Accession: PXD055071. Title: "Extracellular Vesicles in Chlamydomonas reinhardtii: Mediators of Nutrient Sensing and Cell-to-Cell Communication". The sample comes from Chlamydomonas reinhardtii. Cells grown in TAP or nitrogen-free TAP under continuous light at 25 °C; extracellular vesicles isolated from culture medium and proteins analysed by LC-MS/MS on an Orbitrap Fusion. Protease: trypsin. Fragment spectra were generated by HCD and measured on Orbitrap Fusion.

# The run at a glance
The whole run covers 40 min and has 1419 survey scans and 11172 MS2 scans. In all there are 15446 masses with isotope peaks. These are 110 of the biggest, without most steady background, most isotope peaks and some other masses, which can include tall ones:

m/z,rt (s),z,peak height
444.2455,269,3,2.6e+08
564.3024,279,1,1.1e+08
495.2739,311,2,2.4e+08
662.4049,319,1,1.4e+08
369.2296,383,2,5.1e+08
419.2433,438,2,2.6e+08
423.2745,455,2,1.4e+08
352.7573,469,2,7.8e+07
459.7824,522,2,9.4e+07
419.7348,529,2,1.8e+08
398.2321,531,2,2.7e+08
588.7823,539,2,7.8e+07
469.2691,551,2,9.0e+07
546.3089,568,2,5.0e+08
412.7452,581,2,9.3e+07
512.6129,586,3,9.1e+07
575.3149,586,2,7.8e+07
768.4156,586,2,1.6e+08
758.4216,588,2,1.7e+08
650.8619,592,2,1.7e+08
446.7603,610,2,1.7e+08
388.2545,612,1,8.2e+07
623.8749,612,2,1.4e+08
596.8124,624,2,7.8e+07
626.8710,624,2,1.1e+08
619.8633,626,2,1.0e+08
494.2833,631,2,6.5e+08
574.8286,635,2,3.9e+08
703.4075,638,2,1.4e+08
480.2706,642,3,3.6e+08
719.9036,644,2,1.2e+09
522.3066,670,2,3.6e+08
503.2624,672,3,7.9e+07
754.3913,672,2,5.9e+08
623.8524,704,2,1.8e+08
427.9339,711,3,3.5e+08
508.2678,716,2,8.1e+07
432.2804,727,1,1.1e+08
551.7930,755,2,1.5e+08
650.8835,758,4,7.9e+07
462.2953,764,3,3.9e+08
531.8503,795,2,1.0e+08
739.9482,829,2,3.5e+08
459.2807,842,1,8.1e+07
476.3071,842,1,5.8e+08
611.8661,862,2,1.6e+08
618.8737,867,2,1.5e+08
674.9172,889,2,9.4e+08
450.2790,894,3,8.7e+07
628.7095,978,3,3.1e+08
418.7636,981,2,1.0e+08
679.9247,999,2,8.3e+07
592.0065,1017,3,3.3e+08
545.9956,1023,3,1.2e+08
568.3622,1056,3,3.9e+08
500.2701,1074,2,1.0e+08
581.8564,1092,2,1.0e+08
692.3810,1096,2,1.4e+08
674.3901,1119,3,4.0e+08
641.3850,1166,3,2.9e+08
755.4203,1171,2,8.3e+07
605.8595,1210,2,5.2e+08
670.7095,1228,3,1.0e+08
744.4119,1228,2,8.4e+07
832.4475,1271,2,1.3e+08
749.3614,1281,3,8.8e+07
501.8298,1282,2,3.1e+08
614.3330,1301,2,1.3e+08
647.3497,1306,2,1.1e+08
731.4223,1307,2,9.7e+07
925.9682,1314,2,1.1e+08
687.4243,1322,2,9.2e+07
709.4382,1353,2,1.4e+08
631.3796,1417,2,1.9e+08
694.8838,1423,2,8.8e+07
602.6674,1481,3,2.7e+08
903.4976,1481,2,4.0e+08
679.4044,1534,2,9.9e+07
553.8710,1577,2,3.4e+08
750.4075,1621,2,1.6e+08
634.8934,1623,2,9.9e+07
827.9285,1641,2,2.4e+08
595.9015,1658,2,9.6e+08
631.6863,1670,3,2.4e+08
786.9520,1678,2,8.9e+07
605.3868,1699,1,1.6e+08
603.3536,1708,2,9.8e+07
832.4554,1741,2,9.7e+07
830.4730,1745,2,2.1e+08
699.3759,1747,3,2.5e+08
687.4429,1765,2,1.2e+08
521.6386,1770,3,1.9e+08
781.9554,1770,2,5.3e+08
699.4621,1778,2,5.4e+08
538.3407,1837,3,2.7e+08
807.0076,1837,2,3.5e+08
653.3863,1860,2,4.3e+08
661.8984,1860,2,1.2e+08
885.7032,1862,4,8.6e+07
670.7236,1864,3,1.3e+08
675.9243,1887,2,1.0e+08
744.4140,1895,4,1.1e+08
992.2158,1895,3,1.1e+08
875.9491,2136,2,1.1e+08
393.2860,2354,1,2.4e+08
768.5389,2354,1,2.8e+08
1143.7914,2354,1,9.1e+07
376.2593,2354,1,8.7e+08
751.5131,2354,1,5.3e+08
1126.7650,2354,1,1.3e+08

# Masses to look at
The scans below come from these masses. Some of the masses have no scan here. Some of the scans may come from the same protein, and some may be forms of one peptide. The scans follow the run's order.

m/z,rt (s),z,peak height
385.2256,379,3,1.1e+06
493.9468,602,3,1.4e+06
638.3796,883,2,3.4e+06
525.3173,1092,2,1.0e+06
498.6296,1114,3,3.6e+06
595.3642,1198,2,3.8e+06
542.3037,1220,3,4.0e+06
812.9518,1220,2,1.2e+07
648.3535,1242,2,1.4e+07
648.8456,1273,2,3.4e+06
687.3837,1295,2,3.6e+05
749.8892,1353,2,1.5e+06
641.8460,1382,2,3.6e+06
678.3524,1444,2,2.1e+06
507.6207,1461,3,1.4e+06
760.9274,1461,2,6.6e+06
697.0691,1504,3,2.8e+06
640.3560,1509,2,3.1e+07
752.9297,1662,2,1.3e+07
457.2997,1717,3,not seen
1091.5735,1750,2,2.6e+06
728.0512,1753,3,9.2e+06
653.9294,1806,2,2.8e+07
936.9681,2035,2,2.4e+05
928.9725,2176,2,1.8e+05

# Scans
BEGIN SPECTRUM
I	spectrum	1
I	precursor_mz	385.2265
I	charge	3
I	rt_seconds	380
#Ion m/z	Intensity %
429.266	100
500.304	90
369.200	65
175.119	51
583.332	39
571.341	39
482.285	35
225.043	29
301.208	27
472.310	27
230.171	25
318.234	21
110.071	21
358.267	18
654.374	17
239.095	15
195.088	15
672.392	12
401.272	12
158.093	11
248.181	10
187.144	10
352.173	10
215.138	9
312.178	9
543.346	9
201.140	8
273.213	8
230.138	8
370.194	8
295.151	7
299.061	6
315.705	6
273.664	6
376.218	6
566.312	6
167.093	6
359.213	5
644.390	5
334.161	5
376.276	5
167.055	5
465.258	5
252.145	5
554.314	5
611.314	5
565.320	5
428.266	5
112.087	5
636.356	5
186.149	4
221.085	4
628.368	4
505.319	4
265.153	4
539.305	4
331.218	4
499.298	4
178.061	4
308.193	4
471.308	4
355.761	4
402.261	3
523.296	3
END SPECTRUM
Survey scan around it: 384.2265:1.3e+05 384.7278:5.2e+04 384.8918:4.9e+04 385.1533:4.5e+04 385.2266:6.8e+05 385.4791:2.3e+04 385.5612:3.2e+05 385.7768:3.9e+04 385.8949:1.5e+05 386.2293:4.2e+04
ID: (+229.16)-AQAATLGHR (99%)
Explained peaks: 175.119 y1 +R, 312.178 y2 +H, 369.200 y3 +G, 482.285 y4 +L, 583.332 y5 +T, 654.374 y6 +A, 301.208 b1 +(+229.16)-A, 429.266 b2 +Q, 500.304 b3 +A, 571.341 b4 +A, 672.392 b5 +T, 158.093 y1-NH3, 295.151 y2-NH3, 352.173 y3-NH3, 465.258 y4-NH3, 565.320 y5-H2O, 636.356 y6-H2O, 554.314 b4-NH3, 273.213 a1, 401.272 a2, 472.310 a3, 543.346 a4, 644.390 a5, 167.093 internal GH-CO, 187.144 internal TL-CO, 195.088 internal GH, 215.138 internal TL, 110.071 H immonium, 112.087 R-NH3 immonium, 230.171 cleaved tag

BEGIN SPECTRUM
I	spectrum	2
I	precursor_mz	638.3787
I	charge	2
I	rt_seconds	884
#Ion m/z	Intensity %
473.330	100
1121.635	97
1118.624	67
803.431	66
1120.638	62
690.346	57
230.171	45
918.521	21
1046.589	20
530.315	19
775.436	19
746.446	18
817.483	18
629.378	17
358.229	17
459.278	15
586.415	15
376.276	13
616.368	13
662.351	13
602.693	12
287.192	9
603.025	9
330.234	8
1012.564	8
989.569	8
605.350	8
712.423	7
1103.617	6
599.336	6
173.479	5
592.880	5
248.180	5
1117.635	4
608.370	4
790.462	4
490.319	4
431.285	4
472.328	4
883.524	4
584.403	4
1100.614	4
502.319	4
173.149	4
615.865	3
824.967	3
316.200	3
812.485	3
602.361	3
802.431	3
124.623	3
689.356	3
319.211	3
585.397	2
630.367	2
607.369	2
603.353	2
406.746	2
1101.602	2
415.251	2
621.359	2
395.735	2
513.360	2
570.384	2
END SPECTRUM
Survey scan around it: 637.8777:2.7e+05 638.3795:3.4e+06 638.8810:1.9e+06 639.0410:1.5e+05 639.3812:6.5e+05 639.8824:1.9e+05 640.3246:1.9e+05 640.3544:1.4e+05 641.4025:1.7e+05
ID: (+229.16)-GATAC(+57.02)LPK(+229.16) (99%)
Explained peaks: 376.276 y1 +K(+229.16), 473.330 y2 +P, 586.415 y3 +L, 746.446 y4 +C(+57.02), 817.483 y5 +A, 989.569 y7 +AT, 287.192 b1 +(+229.16)-G, 358.229 b2 +A, 459.278 b3 +T, 530.315 b4 +A, 690.346 b5 +C(+57.02), 803.431 b6 +L, 330.234 a2, 431.285 a3, 502.319 a4, 662.351 a5, 775.436 a6, 629.378 prec-H2O++, 230.171 cleaved tag

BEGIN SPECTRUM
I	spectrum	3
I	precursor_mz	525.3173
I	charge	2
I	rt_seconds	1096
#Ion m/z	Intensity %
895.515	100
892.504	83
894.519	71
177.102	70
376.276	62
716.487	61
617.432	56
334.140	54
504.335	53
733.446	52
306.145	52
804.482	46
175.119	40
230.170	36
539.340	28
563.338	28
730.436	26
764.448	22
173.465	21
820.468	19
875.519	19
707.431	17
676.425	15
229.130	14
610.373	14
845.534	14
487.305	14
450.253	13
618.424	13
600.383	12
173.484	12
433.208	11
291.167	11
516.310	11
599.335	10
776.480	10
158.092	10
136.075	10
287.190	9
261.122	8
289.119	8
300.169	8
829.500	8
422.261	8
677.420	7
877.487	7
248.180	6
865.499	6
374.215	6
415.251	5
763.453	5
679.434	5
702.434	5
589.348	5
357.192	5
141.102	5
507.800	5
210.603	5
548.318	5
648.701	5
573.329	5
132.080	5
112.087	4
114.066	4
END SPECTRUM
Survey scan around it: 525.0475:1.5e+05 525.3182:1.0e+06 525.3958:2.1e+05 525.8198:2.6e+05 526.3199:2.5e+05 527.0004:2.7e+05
ID: (+229.16)-GYLLGAAR (99%)
Explained peaks: 175.119 y1 +R, 374.215 y4 +GAA, 487.305 y5 +L, 600.383 y6 +L, 763.453 y7 +Y, 287.190 b1 +(+229.16)-G, 450.253 b2 +Y, 563.338 b3 +L, 676.425 b4 +L, 733.446 b5 +G, 804.482 b6 +A, 875.519 b7 +A, 158.092 y1-NH3, 229.130 y2-NH3, 300.169 y3-NH3, 357.192 y4-NH3, 422.261 a2, 516.310 prec-H2O++, 112.087 R-NH3 immonium, 136.075 Y immonium, 230.170 cleaved tag

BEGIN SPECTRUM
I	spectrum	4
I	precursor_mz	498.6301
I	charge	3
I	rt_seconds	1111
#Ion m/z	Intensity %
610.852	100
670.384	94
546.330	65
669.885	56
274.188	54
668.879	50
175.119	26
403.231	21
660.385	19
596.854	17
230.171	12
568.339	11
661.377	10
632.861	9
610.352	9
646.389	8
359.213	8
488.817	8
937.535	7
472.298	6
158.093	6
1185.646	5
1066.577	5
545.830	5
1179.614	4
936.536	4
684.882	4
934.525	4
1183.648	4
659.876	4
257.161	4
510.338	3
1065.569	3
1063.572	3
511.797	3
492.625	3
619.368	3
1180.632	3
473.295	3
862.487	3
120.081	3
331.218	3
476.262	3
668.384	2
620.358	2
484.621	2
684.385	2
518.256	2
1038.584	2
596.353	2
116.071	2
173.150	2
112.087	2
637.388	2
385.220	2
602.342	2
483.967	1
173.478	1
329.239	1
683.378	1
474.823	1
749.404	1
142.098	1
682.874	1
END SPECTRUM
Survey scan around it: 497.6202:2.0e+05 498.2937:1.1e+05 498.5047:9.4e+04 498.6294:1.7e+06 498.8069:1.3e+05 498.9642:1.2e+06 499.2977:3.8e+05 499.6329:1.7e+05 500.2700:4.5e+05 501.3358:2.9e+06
ID: (+229.16)-ELFK(+229.16)DEVR (99%)
Explained peaks: 175.119 y1 +R, 274.188 y2 +V, 403.231 y3 +E, 518.256 y4 +D, 511.797 y6++ +FK(+229.16), 568.339 y7++ +L, 359.213 b1 +(+229.16)-E, 472.298 b2 +L, 619.368 b3 +F, 488.817 b4++ +K(+229.16), 546.330 b5++ +D, 610.852 b6++ +E, 660.385 b7++ +V, 158.093 y1-NH3, 257.161 y2-NH3, 385.220 y3-H2O, 602.342 b6-NH3++, 331.218 a1, 492.625 prec-H2O+++, 473.295 internal K(+229.16)D, 620.358 internal FK(+229.16)D, 749.404 internal FK(+229.16)DE, 112.087 R-NH3 immonium, 120.081 F immonium, 230.171 cleaved tag

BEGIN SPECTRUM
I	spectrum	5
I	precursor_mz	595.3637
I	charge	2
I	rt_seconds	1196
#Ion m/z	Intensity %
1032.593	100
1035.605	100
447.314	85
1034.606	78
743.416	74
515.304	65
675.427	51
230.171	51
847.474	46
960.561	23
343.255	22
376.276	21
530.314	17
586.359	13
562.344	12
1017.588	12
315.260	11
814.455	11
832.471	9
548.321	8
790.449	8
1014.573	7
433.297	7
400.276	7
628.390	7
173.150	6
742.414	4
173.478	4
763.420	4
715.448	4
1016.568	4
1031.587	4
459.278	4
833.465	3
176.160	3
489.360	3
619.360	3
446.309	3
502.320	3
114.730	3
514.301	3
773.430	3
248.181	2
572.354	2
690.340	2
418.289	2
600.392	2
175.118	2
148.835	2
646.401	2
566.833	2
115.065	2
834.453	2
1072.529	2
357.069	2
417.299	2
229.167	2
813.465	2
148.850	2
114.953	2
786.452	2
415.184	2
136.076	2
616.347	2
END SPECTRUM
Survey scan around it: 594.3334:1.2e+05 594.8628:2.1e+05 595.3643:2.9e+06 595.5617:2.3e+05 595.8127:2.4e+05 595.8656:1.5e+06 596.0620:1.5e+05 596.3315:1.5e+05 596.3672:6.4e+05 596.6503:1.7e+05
ID: (+229.16)-LGDLDAK(+229.16) (90%)
Explained peaks: 376.276 y1 +K(+229.16), 447.314 y2 +A, 562.344 y3 +D, 675.427 y4 +L, 790.449 y5 +D, 847.474 y6 +G, 343.255 b1 +(+229.16)-L, 400.276 b2 +G, 515.304 b3 +D, 628.390 b4 +L, 743.416 b5 +D, 814.455 b6 +A, 773.430 y5-NH3, 315.260 a1, 600.392 a4, 586.359 prec-H2O++, 415.184 internal DLDA, 230.171 cleaved tag

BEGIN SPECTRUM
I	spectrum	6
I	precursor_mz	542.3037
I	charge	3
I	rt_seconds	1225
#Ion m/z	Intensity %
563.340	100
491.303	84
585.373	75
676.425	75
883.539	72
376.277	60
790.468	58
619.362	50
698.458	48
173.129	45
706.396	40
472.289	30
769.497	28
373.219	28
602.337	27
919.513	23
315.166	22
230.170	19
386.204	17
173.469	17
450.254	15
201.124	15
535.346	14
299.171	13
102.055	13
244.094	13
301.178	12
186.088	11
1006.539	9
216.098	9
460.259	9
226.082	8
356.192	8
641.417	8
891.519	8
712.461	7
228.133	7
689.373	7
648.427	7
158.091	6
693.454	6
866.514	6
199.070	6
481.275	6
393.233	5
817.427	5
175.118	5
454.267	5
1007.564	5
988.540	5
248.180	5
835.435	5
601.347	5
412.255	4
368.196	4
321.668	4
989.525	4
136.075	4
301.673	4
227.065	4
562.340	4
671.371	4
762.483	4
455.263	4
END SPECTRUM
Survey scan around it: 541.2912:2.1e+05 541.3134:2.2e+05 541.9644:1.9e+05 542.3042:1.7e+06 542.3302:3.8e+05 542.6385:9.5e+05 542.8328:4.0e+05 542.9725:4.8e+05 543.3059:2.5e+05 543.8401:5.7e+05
ID: (+229.16)-YGLLNESQDK(+229.16) (99%)
Explained peaks: 376.277 y1 +K(+229.16), 491.303 y2 +D, 619.362 y3 +Q, 706.396 y4 +S, 835.435 y5 +E, 393.233 b1 +(+229.16)-Y, 450.254 b2 +G, 563.340 b3 +L, 676.425 b4 +L, 790.468 b5 +N, 919.513 b6 +E, 1006.539 b7 +S, 601.347 y3-H2O, 602.337 y3-NH3, 301.178 y3-H2O++, 301.673 y3-NH3++, 689.373 y4-NH3, 817.427 y5-H2O, 988.540 b7-H2O, 989.525 b7-NH3, 535.346 a3, 648.427 a4, 891.519 a6, 216.098 internal SQ, 226.082 internal NE-H2O, 228.133 internal LN, 244.094 internal NE, 102.055 E immonium, 136.075 Y immonium, 230.170 cleaved tag

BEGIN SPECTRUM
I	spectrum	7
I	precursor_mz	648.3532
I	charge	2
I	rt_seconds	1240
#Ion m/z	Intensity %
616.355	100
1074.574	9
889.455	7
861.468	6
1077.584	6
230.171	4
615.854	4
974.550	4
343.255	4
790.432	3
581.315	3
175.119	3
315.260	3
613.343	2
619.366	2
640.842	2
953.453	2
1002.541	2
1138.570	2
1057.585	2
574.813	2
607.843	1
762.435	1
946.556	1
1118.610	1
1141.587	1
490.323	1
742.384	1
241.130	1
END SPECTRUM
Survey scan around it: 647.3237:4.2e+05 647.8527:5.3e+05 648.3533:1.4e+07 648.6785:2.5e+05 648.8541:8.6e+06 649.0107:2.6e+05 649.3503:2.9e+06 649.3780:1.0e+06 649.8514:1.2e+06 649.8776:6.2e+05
ID: (+229.16)-IFEGNALM(+15.99)R (99%)
Explained peaks: 175.119 y1 +R, 953.453 y8, 343.255 b1 +(+229.16)-I, 490.323 b2 +F, 619.366 b3 +E, 790.432 b5 +GN, 861.468 b6 +A, 974.550 b7 +L, 613.343 y6-CH4SO, 742.384 y7-CH4SO, 889.455 y8-CH4SO, 1057.585 b8-CH4SO, 315.260 a1, 762.435 a5, 946.556 a7, 616.355 prec-CH4SO++, 230.171 cleaved tag

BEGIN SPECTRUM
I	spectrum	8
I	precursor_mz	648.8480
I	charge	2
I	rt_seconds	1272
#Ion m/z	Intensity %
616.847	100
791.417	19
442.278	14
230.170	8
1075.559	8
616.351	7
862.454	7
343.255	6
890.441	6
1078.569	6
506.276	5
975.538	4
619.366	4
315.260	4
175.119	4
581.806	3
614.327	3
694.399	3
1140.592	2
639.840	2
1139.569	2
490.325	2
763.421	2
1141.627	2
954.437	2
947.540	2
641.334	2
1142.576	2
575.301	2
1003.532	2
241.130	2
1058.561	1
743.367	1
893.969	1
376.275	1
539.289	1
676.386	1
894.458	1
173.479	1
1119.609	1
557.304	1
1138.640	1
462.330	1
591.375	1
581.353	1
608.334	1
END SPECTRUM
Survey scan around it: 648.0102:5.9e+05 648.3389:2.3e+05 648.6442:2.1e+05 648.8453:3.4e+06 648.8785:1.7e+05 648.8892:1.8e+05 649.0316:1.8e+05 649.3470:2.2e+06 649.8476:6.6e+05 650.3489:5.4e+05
Against scan 7, the neutral mass is about 0.99 Da heavier. Shared peaks include scan 7's b1, b2, b3 and y1. Shifted by that mass: scan 7's b5 to 791.417, b6 to 862.454, b7 to 975.538, y8 to 954.437.
ID: (+229.16)-IFEGN(+0.98)ALM(+15.99)R (99%)
Explained peaks: 175.119 y1 +R, 506.276 y4 +ALM(+15.99), 954.437 y8, 343.255 b1 +(+229.16)-I, 490.325 b2 +F, 619.366 b3 +E, 676.386 b4 +G, 791.417 b5 +N(+0.98), 862.454 b6 +A, 975.538 b7 +L, 442.278 y4-CH4SO, 557.304 y5-CH4SO, 614.327 y6-CH4SO, 743.367 y7-CH4SO, 890.441 y8-CH4SO, 315.260 a1, 462.330 a2, 591.375 a3, 763.421 a5, 947.540 a7, 616.847 prec-CH4SO++, 639.840 prec-H2O++, 230.170 cleaved tag

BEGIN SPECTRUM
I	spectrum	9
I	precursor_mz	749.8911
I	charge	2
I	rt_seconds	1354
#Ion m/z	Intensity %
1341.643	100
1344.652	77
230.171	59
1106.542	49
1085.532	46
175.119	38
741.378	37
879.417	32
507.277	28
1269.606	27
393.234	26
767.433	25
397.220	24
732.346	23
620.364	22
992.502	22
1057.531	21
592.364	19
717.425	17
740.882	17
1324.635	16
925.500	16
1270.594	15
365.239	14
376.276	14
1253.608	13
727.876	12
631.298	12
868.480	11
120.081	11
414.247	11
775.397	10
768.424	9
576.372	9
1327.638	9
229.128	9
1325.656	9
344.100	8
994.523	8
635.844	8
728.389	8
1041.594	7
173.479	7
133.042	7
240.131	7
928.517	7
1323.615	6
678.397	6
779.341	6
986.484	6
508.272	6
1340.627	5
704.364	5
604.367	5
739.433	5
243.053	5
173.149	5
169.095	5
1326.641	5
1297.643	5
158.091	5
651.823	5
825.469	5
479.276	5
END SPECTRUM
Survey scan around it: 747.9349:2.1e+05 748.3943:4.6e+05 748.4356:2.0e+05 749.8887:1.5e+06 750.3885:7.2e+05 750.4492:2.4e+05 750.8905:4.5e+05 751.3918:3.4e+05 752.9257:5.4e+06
ID: (+229.16)-YNLFTGC(+57.02)PAAR (99%)
Explained peaks: 175.119 y1 +R, 414.247 y4 +PAA, 631.298 y6 +GC(+57.02), 732.346 y7 +T, 879.417 y8 +F, 992.502 y9 +L, 1106.542 y10 +N, 393.234 b1 +(+229.16)-Y, 507.277 b2 +N, 620.364 b3 +L, 767.433 b4 +F, 868.480 b5 +T, 925.500 b6 +G, 1085.532 b7 +C(+57.02), 1253.608 b9 +PA, 158.091 y1-NH3, 229.128 y2-NH3, 397.220 y4-NH3, 365.239 a1, 592.364 a3, 739.433 a4, 1057.531 a7, 740.882 prec-H2O++, 741.378 prec-NH3++, 120.081 F immonium, 133.042 C(cam) immonium, 230.171 cleaved tag

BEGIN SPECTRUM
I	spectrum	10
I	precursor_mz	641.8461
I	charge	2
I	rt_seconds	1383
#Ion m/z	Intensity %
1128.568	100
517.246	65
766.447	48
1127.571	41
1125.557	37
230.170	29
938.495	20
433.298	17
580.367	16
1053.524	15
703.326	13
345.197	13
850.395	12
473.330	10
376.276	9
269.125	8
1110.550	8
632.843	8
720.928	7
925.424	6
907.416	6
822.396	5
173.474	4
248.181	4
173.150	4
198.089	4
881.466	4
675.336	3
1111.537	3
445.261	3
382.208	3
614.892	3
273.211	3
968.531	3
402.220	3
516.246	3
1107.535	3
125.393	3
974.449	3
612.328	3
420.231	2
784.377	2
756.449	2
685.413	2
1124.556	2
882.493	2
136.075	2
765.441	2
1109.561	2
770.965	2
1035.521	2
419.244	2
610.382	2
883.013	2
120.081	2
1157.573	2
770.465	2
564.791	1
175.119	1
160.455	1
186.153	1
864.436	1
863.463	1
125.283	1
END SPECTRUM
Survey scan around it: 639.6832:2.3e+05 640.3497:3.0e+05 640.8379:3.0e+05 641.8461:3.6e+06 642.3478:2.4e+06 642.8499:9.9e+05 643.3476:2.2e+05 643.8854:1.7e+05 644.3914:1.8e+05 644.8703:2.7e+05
ID: (+229.16)-DGDWFGK(+229.16) (99%)
Explained peaks: 376.276 y1 +K(+229.16), 433.298 y2 +G, 580.367 y3 +F, 766.447 y4 +W, 881.466 y5 +D, 938.495 y6 +G, 345.197 b1 +(+229.16)-D, 402.220 b2 +G, 517.246 b3 +D, 703.326 b4 +W, 850.395 b5 +F, 907.416 b6 +G, 863.463 y5-H2O, 822.396 a5, 632.843 prec-H2O++, 120.081 F immonium, 230.170 cleaved tag

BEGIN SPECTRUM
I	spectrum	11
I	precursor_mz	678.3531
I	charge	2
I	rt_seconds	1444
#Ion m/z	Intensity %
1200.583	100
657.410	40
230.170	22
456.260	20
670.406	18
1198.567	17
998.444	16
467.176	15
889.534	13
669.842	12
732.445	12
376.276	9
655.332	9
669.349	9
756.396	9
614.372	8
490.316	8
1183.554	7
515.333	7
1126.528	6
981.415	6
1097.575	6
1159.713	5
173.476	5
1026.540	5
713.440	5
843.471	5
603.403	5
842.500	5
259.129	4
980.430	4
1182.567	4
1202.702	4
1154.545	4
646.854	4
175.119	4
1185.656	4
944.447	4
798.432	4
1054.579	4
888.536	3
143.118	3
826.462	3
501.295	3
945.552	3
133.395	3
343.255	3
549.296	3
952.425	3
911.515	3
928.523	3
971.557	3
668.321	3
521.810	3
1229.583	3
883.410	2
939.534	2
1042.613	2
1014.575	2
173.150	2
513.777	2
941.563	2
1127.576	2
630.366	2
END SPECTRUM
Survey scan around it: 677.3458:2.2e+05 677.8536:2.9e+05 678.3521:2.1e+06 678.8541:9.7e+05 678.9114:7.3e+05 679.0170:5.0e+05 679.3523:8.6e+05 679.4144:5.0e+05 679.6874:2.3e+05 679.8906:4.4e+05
ID: unassigned

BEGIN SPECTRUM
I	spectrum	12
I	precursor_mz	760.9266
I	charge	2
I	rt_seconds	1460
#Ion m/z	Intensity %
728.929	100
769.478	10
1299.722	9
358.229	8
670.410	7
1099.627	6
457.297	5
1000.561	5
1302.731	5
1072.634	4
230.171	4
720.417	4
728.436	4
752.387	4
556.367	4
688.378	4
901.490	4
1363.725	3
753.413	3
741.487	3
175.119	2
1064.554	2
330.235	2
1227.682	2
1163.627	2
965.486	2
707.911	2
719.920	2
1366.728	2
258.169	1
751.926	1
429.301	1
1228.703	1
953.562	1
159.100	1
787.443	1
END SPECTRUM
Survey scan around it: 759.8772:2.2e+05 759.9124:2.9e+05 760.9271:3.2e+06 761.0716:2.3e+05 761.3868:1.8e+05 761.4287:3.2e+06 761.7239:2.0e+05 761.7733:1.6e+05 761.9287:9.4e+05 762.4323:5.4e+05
ID: (+229.16)-QVVNVPSFM(+15.99)VR (99%)
Explained peaks: 175.119 y1 +R, 965.486 y8, 1064.554 y9 +V, 1163.627 y10 +V, 358.229 b1 +(+229.16)-Q, 457.297 b2 +V, 556.367 b3 +V, 670.410 b4 +N, 769.478 b5 +V, 953.562 b7 +PS, 688.378 y6-CH4SO, 787.443 y7-CH4SO, 901.490 y8-CH4SO, 1000.561 y9-CH4SO, 1099.627 y10-CH4SO, 330.235 a1, 429.301 a2, 741.487 a5, 728.929 prec-CH4SO++, 751.926 prec-H2O++, 230.171 cleaved tag

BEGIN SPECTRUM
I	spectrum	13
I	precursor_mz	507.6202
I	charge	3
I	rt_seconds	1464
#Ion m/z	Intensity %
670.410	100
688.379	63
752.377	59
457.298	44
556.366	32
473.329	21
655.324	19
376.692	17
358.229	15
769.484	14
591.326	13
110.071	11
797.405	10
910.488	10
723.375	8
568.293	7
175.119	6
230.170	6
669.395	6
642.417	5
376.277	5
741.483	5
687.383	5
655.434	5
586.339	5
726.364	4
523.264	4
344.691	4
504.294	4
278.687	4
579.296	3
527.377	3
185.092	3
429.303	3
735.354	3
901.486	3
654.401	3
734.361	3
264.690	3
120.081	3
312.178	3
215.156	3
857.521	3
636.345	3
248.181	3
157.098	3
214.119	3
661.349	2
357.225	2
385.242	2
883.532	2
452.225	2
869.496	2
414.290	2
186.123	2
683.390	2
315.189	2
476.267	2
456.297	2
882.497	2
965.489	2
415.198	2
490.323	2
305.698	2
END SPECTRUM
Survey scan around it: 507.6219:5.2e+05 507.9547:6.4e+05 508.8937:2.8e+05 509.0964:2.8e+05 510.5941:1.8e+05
The same neutral mass as scan 12, in a different charge state and at about the same time. Shared peaks include scan 12's b1, b2, b3, b4, b5, y1 and y8.
ID: (+229.16)-QVVNVPSFM(+15.99)VR (99%)
Explained peaks: 175.119 y1 +R, 568.293 y4 +FM(+15.99)V, 655.324 y5 +S, 752.377 y6 +P, 376.692 y6++, 965.489 y8 +NV, 358.229 b1 +(+229.16)-Q, 457.298 b2 +V, 556.366 b3 +V, 670.410 b4 +N, 769.484 b5 +V, 357.225 y3-CH4SO, 504.294 y4-CH4SO, 591.326 y5-CH4SO, 688.379 y6-CH4SO, 734.361 y6-H2O, 735.354 y6-NH3, 344.691 y6-CH4SO++, 901.486 y8-CH4SO, 429.303 a2, 642.417 a4, 741.483 a5, 157.098 internal PS-CO, 185.092 internal PS, 186.123 internal VN-CO, 214.119 internal VN, 120.081 F immonium, 230.170 cleaved tag

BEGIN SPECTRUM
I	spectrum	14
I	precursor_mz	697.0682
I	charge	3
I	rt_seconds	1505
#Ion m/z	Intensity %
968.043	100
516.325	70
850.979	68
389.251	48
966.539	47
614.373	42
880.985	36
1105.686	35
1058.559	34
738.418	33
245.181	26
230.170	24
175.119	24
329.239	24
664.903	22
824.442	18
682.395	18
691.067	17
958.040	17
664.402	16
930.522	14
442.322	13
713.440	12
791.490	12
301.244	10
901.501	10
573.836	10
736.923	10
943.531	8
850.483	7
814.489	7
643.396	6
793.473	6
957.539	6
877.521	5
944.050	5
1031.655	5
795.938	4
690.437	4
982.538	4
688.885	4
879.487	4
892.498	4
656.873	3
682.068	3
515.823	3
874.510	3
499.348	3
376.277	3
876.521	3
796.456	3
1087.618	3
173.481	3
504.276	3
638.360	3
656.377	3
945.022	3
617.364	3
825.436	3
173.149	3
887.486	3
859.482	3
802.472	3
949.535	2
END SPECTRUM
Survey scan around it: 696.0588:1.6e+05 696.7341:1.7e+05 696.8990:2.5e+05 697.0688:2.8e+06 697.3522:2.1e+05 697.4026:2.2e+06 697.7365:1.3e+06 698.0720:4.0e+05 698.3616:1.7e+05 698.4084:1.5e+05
ID: (+229.16)-VIGDVTEDGK(+229.16)LDTLR (99%)
Explained peaks: 175.119 y1 +R, 389.251 y3 +TL, 504.276 y4 +D, 617.364 y5 +L, 516.325 y7++ +GK(+229.16), 573.836 y8++ +D, 638.360 y9++ +E, 688.885 y10++ +T, 738.418 y11++ +V, 795.938 y12++ +D, 824.442 y13++ +G, 880.985 y14++ +I, 329.239 b1 +(+229.16)-V, 442.322 b2 +I, 499.348 b3 +G, 614.373 b4 +D, 713.440 b5 +V, 814.489 b6 +T, 943.531 b7 +E, 1058.559 b8 +D, 736.923 b10++ +GK(+229.16), 793.473 b11++ +L, 850.979 b12++ +D, 901.501 b13++ +T, 958.040 b14++ +L, 892.498 b13-H2O++, 949.535 b14-NH3++, 301.244 a1, 691.067 prec-H2O+++, 643.396 internal DGK(+229.16)L, 230.170 cleaved tag

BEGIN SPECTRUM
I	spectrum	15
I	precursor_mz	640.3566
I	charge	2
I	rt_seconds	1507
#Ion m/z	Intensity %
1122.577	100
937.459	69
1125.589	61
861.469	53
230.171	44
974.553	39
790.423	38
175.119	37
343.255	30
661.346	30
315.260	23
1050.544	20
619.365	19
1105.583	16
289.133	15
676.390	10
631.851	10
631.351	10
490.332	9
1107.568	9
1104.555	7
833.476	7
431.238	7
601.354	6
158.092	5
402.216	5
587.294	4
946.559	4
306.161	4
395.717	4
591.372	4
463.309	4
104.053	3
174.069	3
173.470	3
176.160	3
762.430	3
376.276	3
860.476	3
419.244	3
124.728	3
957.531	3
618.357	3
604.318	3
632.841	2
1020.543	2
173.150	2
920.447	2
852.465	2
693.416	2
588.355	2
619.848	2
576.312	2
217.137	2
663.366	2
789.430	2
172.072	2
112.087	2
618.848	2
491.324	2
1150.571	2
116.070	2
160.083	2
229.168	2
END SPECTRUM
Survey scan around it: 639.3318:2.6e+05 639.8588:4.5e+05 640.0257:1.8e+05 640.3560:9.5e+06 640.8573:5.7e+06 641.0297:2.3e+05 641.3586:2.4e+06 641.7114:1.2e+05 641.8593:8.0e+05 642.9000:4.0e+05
Against scan 7, this peptide measures about 15.99 Da lighter. The peaks in common include that scan's b1, b3, b5, b6, b7 and y1. Shifted by that mass: scan 7's y8 to 937.459.
ID: (+229.16)-IFEGNALMR (99%)
Explained peaks: 175.119 y1 +R, 306.161 y2 +M, 419.244 y3 +L, 604.318 y5 +NA, 661.346 y6 +G, 937.459 y8 +FE, 343.255 b1 +(+229.16)-I, 619.365 b3 +FE, 676.390 b4 +G, 790.423 b5 +N, 861.469 b6 +A, 974.553 b7 +L, 1105.583 b8 +M, 158.092 y1-NH3, 289.133 y2-NH3, 402.216 y3-NH3, 587.294 y5-NH3, 601.354 b3-H2O, 957.531 b7-NH3, 315.260 a1, 591.372 a3, 833.476 a6, 946.559 a7, 631.351 prec-H2O++, 631.851 prec-NH3++, 172.072 internal GN, 104.053 M immonium, 112.087 R-NH3 immonium, 230.171 cleaved tag

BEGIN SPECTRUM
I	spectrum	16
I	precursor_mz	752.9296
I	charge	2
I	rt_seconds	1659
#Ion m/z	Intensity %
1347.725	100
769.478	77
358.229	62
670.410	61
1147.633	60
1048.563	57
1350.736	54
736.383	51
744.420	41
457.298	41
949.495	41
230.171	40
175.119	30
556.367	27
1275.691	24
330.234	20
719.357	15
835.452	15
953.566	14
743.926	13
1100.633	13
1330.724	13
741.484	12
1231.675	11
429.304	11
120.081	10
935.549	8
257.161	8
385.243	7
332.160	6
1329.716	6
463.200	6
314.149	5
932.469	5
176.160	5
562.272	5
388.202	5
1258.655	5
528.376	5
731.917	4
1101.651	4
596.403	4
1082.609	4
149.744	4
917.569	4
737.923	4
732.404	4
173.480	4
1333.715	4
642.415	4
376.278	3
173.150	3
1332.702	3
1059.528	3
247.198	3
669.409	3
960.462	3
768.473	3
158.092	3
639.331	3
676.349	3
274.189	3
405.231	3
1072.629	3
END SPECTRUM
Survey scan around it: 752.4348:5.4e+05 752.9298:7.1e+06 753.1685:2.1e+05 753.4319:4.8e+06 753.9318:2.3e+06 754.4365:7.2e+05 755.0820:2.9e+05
Against scan 12, this peptide measures about 15.99 Da lighter. Shared peaks include that scan's b1, b2, b3, b4, b5, b7 and y1. Shifted by that mass: that scan's y8 to 949.495, y9 to 1048.563, y10 to 1147.633.
ID: (+229.16)-QVVNVPSFMVR (99%)
Explained peaks: 175.119 y1 +R, 274.189 y2 +V, 405.231 y3 +M, 639.331 y5 +SF, 736.383 y6 +P, 835.452 y7 +V, 949.495 y8 +N, 1048.563 y9 +V, 1147.633 y10 +V, 358.229 b1 +(+229.16)-Q, 457.298 b2 +V, 556.367 b3 +V, 670.410 b4 +N, 769.478 b5 +V, 953.566 b7 +PS, 1100.633 b8 +F, 1231.675 b9 +M, 158.092 y1-NH3, 257.161 y2-NH3, 388.202 y3-NH3, 719.357 y6-NH3, 932.469 y8-NH3, 935.549 b7-H2O, 330.234 a1, 429.304 a2, 528.376 a3, 642.415 a4, 741.484 a5, 743.926 prec-H2O++, 744.420 prec-NH3++, 314.149 internal PSF-H2O, 332.160 internal PSF, 463.200 internal PSFM, 562.272 internal PSFMV, 120.081 F immonium, 230.171 cleaved tag

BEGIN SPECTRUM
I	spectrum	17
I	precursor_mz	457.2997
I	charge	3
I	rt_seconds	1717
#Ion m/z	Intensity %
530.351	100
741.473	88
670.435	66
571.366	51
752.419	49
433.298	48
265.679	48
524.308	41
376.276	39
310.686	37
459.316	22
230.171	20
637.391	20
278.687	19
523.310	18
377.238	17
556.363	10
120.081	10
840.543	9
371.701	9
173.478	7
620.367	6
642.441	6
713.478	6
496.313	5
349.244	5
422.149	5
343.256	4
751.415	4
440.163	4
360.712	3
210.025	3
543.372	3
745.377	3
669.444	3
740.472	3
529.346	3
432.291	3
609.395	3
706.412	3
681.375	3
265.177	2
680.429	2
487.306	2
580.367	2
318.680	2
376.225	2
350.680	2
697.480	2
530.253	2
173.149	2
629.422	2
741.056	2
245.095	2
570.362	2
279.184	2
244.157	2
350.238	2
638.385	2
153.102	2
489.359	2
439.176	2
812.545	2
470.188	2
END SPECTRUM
ID: (+229.16)-LDLVAVPGK(+229.16) (99%)
Explained peaks: 376.276 y1 +K(+229.16), 433.298 y2 +G, 530.351 y3 +P, 265.679 y3++, 629.422 y4 +V, 343.256 b1 +(+229.16)-L, 571.366 b3 +DL, 670.435 b4 +V, 741.473 b5 +A, 840.543 b6 +V, 543.372 a3, 642.441 a4, 713.478 a5, 812.545 a6, 230.171 cleaved tag

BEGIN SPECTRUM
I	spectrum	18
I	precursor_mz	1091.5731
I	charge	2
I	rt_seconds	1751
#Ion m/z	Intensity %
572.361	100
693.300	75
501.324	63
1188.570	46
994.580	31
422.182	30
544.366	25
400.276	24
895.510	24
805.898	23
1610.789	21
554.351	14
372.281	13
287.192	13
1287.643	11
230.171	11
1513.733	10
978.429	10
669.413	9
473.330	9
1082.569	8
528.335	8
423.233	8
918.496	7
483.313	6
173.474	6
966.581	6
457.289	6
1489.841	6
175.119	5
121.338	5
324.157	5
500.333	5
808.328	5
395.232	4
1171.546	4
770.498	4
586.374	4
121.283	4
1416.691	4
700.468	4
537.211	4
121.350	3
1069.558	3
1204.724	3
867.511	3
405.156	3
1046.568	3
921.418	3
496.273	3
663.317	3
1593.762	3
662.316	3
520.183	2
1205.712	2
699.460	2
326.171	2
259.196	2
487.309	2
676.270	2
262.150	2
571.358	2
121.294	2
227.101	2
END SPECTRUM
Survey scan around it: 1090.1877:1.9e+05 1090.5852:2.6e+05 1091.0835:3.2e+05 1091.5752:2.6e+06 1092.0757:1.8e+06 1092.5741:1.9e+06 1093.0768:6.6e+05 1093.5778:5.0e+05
ID: (+229.16)-GLTAPPEVPIGLDGVDC(+57.02)SR (99%)
Explained peaks: 175.119 y1 +R, 262.150 y2 +S, 422.182 y3 +C(+57.02), 537.211 y4 +D, 693.300 y6 +GV, 808.328 y7 +D, 921.418 y8 +L, 978.429 y9 +G, 1188.570 y11 +PI, 1287.643 y12 +V, 1416.691 y13 +E, 1513.733 y14 +P, 1610.789 y15 +P, 805.898 y15++, 287.192 b1 +(+229.16)-G, 400.276 b2 +L, 501.324 b3 +T, 572.361 b4 +A, 669.413 b5 +P, 895.510 b7 +PE, 994.580 b8 +V, 1204.724 b10 +PI, 1489.841 b13 +GLD, 405.156 y3-NH3, 520.183 y4-NH3, 676.270 y6-NH3, 1171.546 y11-NH3, 1593.762 y15-NH3, 483.313 b3-H2O, 554.351 b4-H2O, 259.196 a1, 372.281 a2, 473.330 a3, 544.366 a4, 867.511 a7, 966.581 a8, 1082.569 prec-H2O++, 227.101 internal PE, 324.157 internal PPE, 326.171 internal PEV, 230.171 cleaved tag

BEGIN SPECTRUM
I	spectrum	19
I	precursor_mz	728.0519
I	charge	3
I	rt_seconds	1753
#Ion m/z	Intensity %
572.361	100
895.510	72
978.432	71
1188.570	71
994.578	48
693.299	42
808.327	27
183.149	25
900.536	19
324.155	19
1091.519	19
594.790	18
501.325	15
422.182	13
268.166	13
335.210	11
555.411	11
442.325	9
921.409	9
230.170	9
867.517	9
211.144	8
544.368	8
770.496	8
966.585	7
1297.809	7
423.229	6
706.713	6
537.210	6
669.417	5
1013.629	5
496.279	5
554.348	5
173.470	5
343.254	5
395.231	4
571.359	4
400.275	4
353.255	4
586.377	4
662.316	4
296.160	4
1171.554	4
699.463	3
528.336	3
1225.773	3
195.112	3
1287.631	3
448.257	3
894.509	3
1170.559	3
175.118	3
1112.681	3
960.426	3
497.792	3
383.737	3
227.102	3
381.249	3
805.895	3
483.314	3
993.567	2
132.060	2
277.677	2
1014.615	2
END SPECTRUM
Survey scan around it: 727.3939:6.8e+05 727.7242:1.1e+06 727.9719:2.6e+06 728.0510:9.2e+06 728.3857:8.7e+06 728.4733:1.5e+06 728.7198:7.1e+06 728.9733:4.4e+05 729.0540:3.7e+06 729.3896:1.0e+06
Same neutral mass as scan 18, at another charge and at about the same time. The peaks in common include scan 18's y4, y6, y7, y8, y9, y11, y12 and y15++.
ID: (+229.16)-GLTAPPEVPIGLDGVDC(+57.02)SR (98%)
Explained peaks: 175.118 y1 +R, 422.182 y3 +C(+57.02)S, 537.210 y4 +D, 693.299 y6 +GV, 808.327 y7 +D, 921.409 y8 +L, 978.432 y9 +G, 1091.519 y10 +I, 1188.570 y11 +P, 594.790 y11++, 1287.631 y12 +V, 805.895 y15++ +PPE, 400.275 b2 +(+229.16)-GL, 501.325 b3 +T, 572.361 b4 +A, 669.417 b5 +P, 895.510 b7 +PE, 994.578 b8 +V, 960.426 y9-H2O, 1170.559 y11-H2O, 1171.554 y11-NH3, 483.314 b3-H2O, 554.348 b4-H2O, 544.368 a4, 867.517 a7, 966.585 a8, 183.149 internal PI-CO, 195.112 internal PP, 211.144 internal PI, 227.102 internal PE, 268.166 internal PIG, 324.155 internal PPE, 381.249 internal PIGL, 496.279 internal PIGLD, 230.170 cleaved tag

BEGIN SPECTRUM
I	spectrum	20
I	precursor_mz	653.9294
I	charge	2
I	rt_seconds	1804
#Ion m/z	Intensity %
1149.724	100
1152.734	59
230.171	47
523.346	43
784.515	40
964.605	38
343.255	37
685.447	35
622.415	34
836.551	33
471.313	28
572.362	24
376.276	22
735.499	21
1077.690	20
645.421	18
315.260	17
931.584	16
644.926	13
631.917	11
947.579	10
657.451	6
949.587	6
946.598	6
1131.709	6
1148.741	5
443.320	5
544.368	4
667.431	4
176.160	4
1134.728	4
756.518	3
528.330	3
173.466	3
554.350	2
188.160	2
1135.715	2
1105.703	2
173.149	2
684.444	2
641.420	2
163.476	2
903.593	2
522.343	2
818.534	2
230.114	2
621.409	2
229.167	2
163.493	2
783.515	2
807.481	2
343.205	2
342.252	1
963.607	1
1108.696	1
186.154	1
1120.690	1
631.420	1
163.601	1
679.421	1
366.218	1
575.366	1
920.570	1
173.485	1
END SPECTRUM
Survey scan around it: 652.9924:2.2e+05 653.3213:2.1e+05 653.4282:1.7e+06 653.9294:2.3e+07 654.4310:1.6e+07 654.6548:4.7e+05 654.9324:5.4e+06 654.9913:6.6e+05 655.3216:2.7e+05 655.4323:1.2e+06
ID: (+229.16)-LQTLVFK(+229.16) (99%)
Explained peaks: 376.276 y1 +K(+229.16), 523.346 y2 +F, 622.415 y3 +V, 735.499 y4 +L, 836.551 y5 +T, 964.605 y6 +Q, 343.255 b1 +(+229.16)-L, 471.313 b2 +Q, 572.362 b3 +T, 685.447 b4 +L, 784.515 b5 +V, 931.584 b6 +F, 818.534 y5-H2O, 946.598 y6-H2O, 947.579 y6-NH3, 554.350 b3-H2O, 667.431 b4-H2O, 315.260 a1, 443.320 a2, 544.368 a3, 657.451 a4, 756.518 a5, 903.593 a6, 644.926 prec-H2O++, 645.421 prec-NH3++, 230.114 internal QT, 230.171 cleaved tag

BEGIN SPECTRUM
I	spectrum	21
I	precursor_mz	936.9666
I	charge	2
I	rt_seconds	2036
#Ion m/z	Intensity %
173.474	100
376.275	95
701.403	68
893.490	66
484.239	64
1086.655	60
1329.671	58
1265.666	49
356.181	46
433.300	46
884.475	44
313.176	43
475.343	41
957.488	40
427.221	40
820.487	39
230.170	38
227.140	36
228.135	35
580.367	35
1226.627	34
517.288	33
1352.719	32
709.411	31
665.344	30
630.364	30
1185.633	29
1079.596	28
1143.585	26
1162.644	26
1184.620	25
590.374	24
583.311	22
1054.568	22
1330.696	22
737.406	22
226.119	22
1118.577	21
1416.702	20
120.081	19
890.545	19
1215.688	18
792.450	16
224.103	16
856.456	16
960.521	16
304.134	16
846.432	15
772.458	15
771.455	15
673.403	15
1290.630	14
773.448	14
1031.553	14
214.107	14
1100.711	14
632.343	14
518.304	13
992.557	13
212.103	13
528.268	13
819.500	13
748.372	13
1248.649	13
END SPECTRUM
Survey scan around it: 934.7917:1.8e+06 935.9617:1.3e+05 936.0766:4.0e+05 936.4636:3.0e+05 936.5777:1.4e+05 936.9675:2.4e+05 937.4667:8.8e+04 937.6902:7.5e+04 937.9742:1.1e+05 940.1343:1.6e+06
ID: (+42.01)-ALEAGVM(+15.99)SVTM(+15.99)EFGK(+229.16) (99%)
Explained peaks: 376.275 y1 +K(+229.16), 433.300 y2 +G, 580.367 y3 +F, 709.411 y4 +E, 856.456 y5 +M(+15.99), 957.488 y6 +T, 1143.585 y8 +SV, 1290.630 y9 +M(+15.99), 227.140 b2 +(+42.01)-AL, 356.181 b3 +E, 427.221 b4 +A, 484.239 b5 +G, 583.311 b6 +V, 792.450 y5-CH4SO, 893.490 y6-CH4SO, 1079.596 y8-CH4SO, 1226.627 y9-CH4SO, 228.135 internal AGV, 304.134 internal GVM(+15.99), 120.081 F immonium, 230.170 cleaved tag

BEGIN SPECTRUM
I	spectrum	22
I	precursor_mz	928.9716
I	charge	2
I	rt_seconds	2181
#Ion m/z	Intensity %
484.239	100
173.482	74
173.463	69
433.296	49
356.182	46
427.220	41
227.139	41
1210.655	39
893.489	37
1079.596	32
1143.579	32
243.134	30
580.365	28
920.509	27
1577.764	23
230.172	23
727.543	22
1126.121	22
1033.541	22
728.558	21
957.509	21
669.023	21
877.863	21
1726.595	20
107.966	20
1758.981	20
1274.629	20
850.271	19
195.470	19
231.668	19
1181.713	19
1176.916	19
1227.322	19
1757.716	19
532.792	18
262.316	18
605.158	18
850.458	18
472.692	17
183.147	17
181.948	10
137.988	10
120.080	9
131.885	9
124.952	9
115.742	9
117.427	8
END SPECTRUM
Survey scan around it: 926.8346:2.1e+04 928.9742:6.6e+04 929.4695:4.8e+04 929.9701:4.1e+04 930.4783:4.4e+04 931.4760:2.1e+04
Compared with scan 21, this peptide measures about 15.99 Da lighter. Recurring here: scan 21's b2, b3, b4, b5, y2, y3 and y8. Moved by the same mass: scan 21's y9 to 1274.629.
ID: (+42.01)-ALEAGVMSVTM(+15.99)EFGK(+229.16) (98%)
Explained peaks: 433.296 y2 +GK(+229.16), 580.365 y3 +F, 1143.579 y8, 1274.629 y9 +M, 227.139 b2 +(+42.01)-AL, 356.182 b3 +E, 427.220 b4 +A, 484.239 b5 +G, 893.489 y6-CH4SO, 1079.596 y8-CH4SO, 120.080 F immonium, 230.172 cleaved tag

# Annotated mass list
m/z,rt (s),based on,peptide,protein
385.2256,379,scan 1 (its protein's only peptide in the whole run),(+229.16)-AQAATLGHR,Uncharacterized protein (A0A2K3DUR6) (rests on one peptide)
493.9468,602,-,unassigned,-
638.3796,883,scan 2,(+229.16)-GATAC(+57.02)LPK(+229.16),SRCR domain-containing protein (A0A2K3E279)
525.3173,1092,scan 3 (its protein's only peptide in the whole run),(+229.16)-GYLLGAAR,monodehydroascorbate reductase (NADH) (A0A2K3CPN0) (rests on one peptide)
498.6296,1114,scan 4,(+229.16)-ELFK(+229.16)DEVR,GMP synthase [glutamine-hydrolyzing] (Q84UB2)
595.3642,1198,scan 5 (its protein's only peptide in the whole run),(+229.16)-LGDLDAK(+229.16),Uncharacterized protein (A0A2K3CQA5) (rests on one peptide)
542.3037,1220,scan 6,(+229.16)-YGLLNESQDK(+229.16),Uncharacterized protein (A8JGF8)
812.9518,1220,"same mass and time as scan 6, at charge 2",(+229.16)-YGLLNESQDK(+229.16),Uncharacterized protein (A8JGF8)
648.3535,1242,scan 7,(+229.16)-IFEGNALM(+15.99)R,Uncharacterized protein (A8JGF8)
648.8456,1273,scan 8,(+229.16)-IFEGN(+0.98)ALM(+15.99)R,Uncharacterized protein (A8JGF8)
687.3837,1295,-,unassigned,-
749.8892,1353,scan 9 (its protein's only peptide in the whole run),(+229.16)-YNLFTGC(+57.02)PAAR,T-complex protein 1 subunit eta (A0A2K3E6E9) (rests on one peptide)
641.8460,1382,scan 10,(+229.16)-DGDWFGK(+229.16),Uncharacterized protein (A8JA61)
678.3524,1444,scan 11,unassigned,-
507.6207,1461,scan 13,(+229.16)-QVVNVPSFM(+15.99)VR,Uncharacterized protein (A8JGF8)
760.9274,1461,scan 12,(+229.16)-QVVNVPSFM(+15.99)VR,Uncharacterized protein (A8JGF8)
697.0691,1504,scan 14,(+229.16)-VIGDVTEDGK(+229.16)LDTLR,GMP synthase [glutamine-hydrolyzing] (Q84UB2)
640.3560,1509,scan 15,(+229.16)-IFEGNALMR,Uncharacterized protein (A8JGF8)
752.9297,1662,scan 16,(+229.16)-QVVNVPSFMVR,Uncharacterized protein (A8JGF8)
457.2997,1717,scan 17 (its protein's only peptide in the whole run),(+229.16)-LDLVAVPGK(+229.16),Uncharacterized protein (A0A2K3DF50) (rests on one peptide)
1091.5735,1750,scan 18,(+229.16)-GLTAPPEVPIGLDGVDC(+57.02)SR,SRCR domain-containing protein (A0A2K3E279)
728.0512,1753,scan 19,(+229.16)-GLTAPPEVPIGLDGVDC(+57.02)SR,SRCR domain-containing protein (A0A2K3E279)
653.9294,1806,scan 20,(+229.16)-LQTLVFK(+229.16),Uncharacterized protein (A8JGF8)
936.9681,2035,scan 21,(+42.01)-ALEAGVM(+15.99)SVTM(+15.99)EFGK(+229.16),Uncharacterized protein (A8JA61)
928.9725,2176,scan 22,(+42.01)-ALEAGVMSVTM(+15.99)EFGK(+229.16),Uncharacterized protein (A8JA61)

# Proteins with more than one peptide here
- Scans 2, 18 and 19: 2 peptides of SRCR domain-containing protein (CHLRE_02g099350v5, A0A2K3E279). These scans cover residues 133-151 and 189-196 of its 1350 residues.
- Scans 4 and 14: 2 peptides of GMP synthase [glutamine-hydrolyzing] (CHLRE_02g092900v5, Q84UB2). These scans cover residues 387-394 and 421-435 of its 535 residues.
- Scans 6, 7, 8, 12, 13, 15, 16 and 20: 4 peptides of Uncharacterized protein (CHLRE_08g359750v5, A8JGF8). These scans cover residues 72-80, 85-94, 111-117 and 141-151 of its 190 residues.
- Scans 10, 21 and 22: 2 peptides of Uncharacterized protein (CHLRE_11g467594v5, A8JA61). These scans cover residues 2-16 and 20-26 of its 217 residues.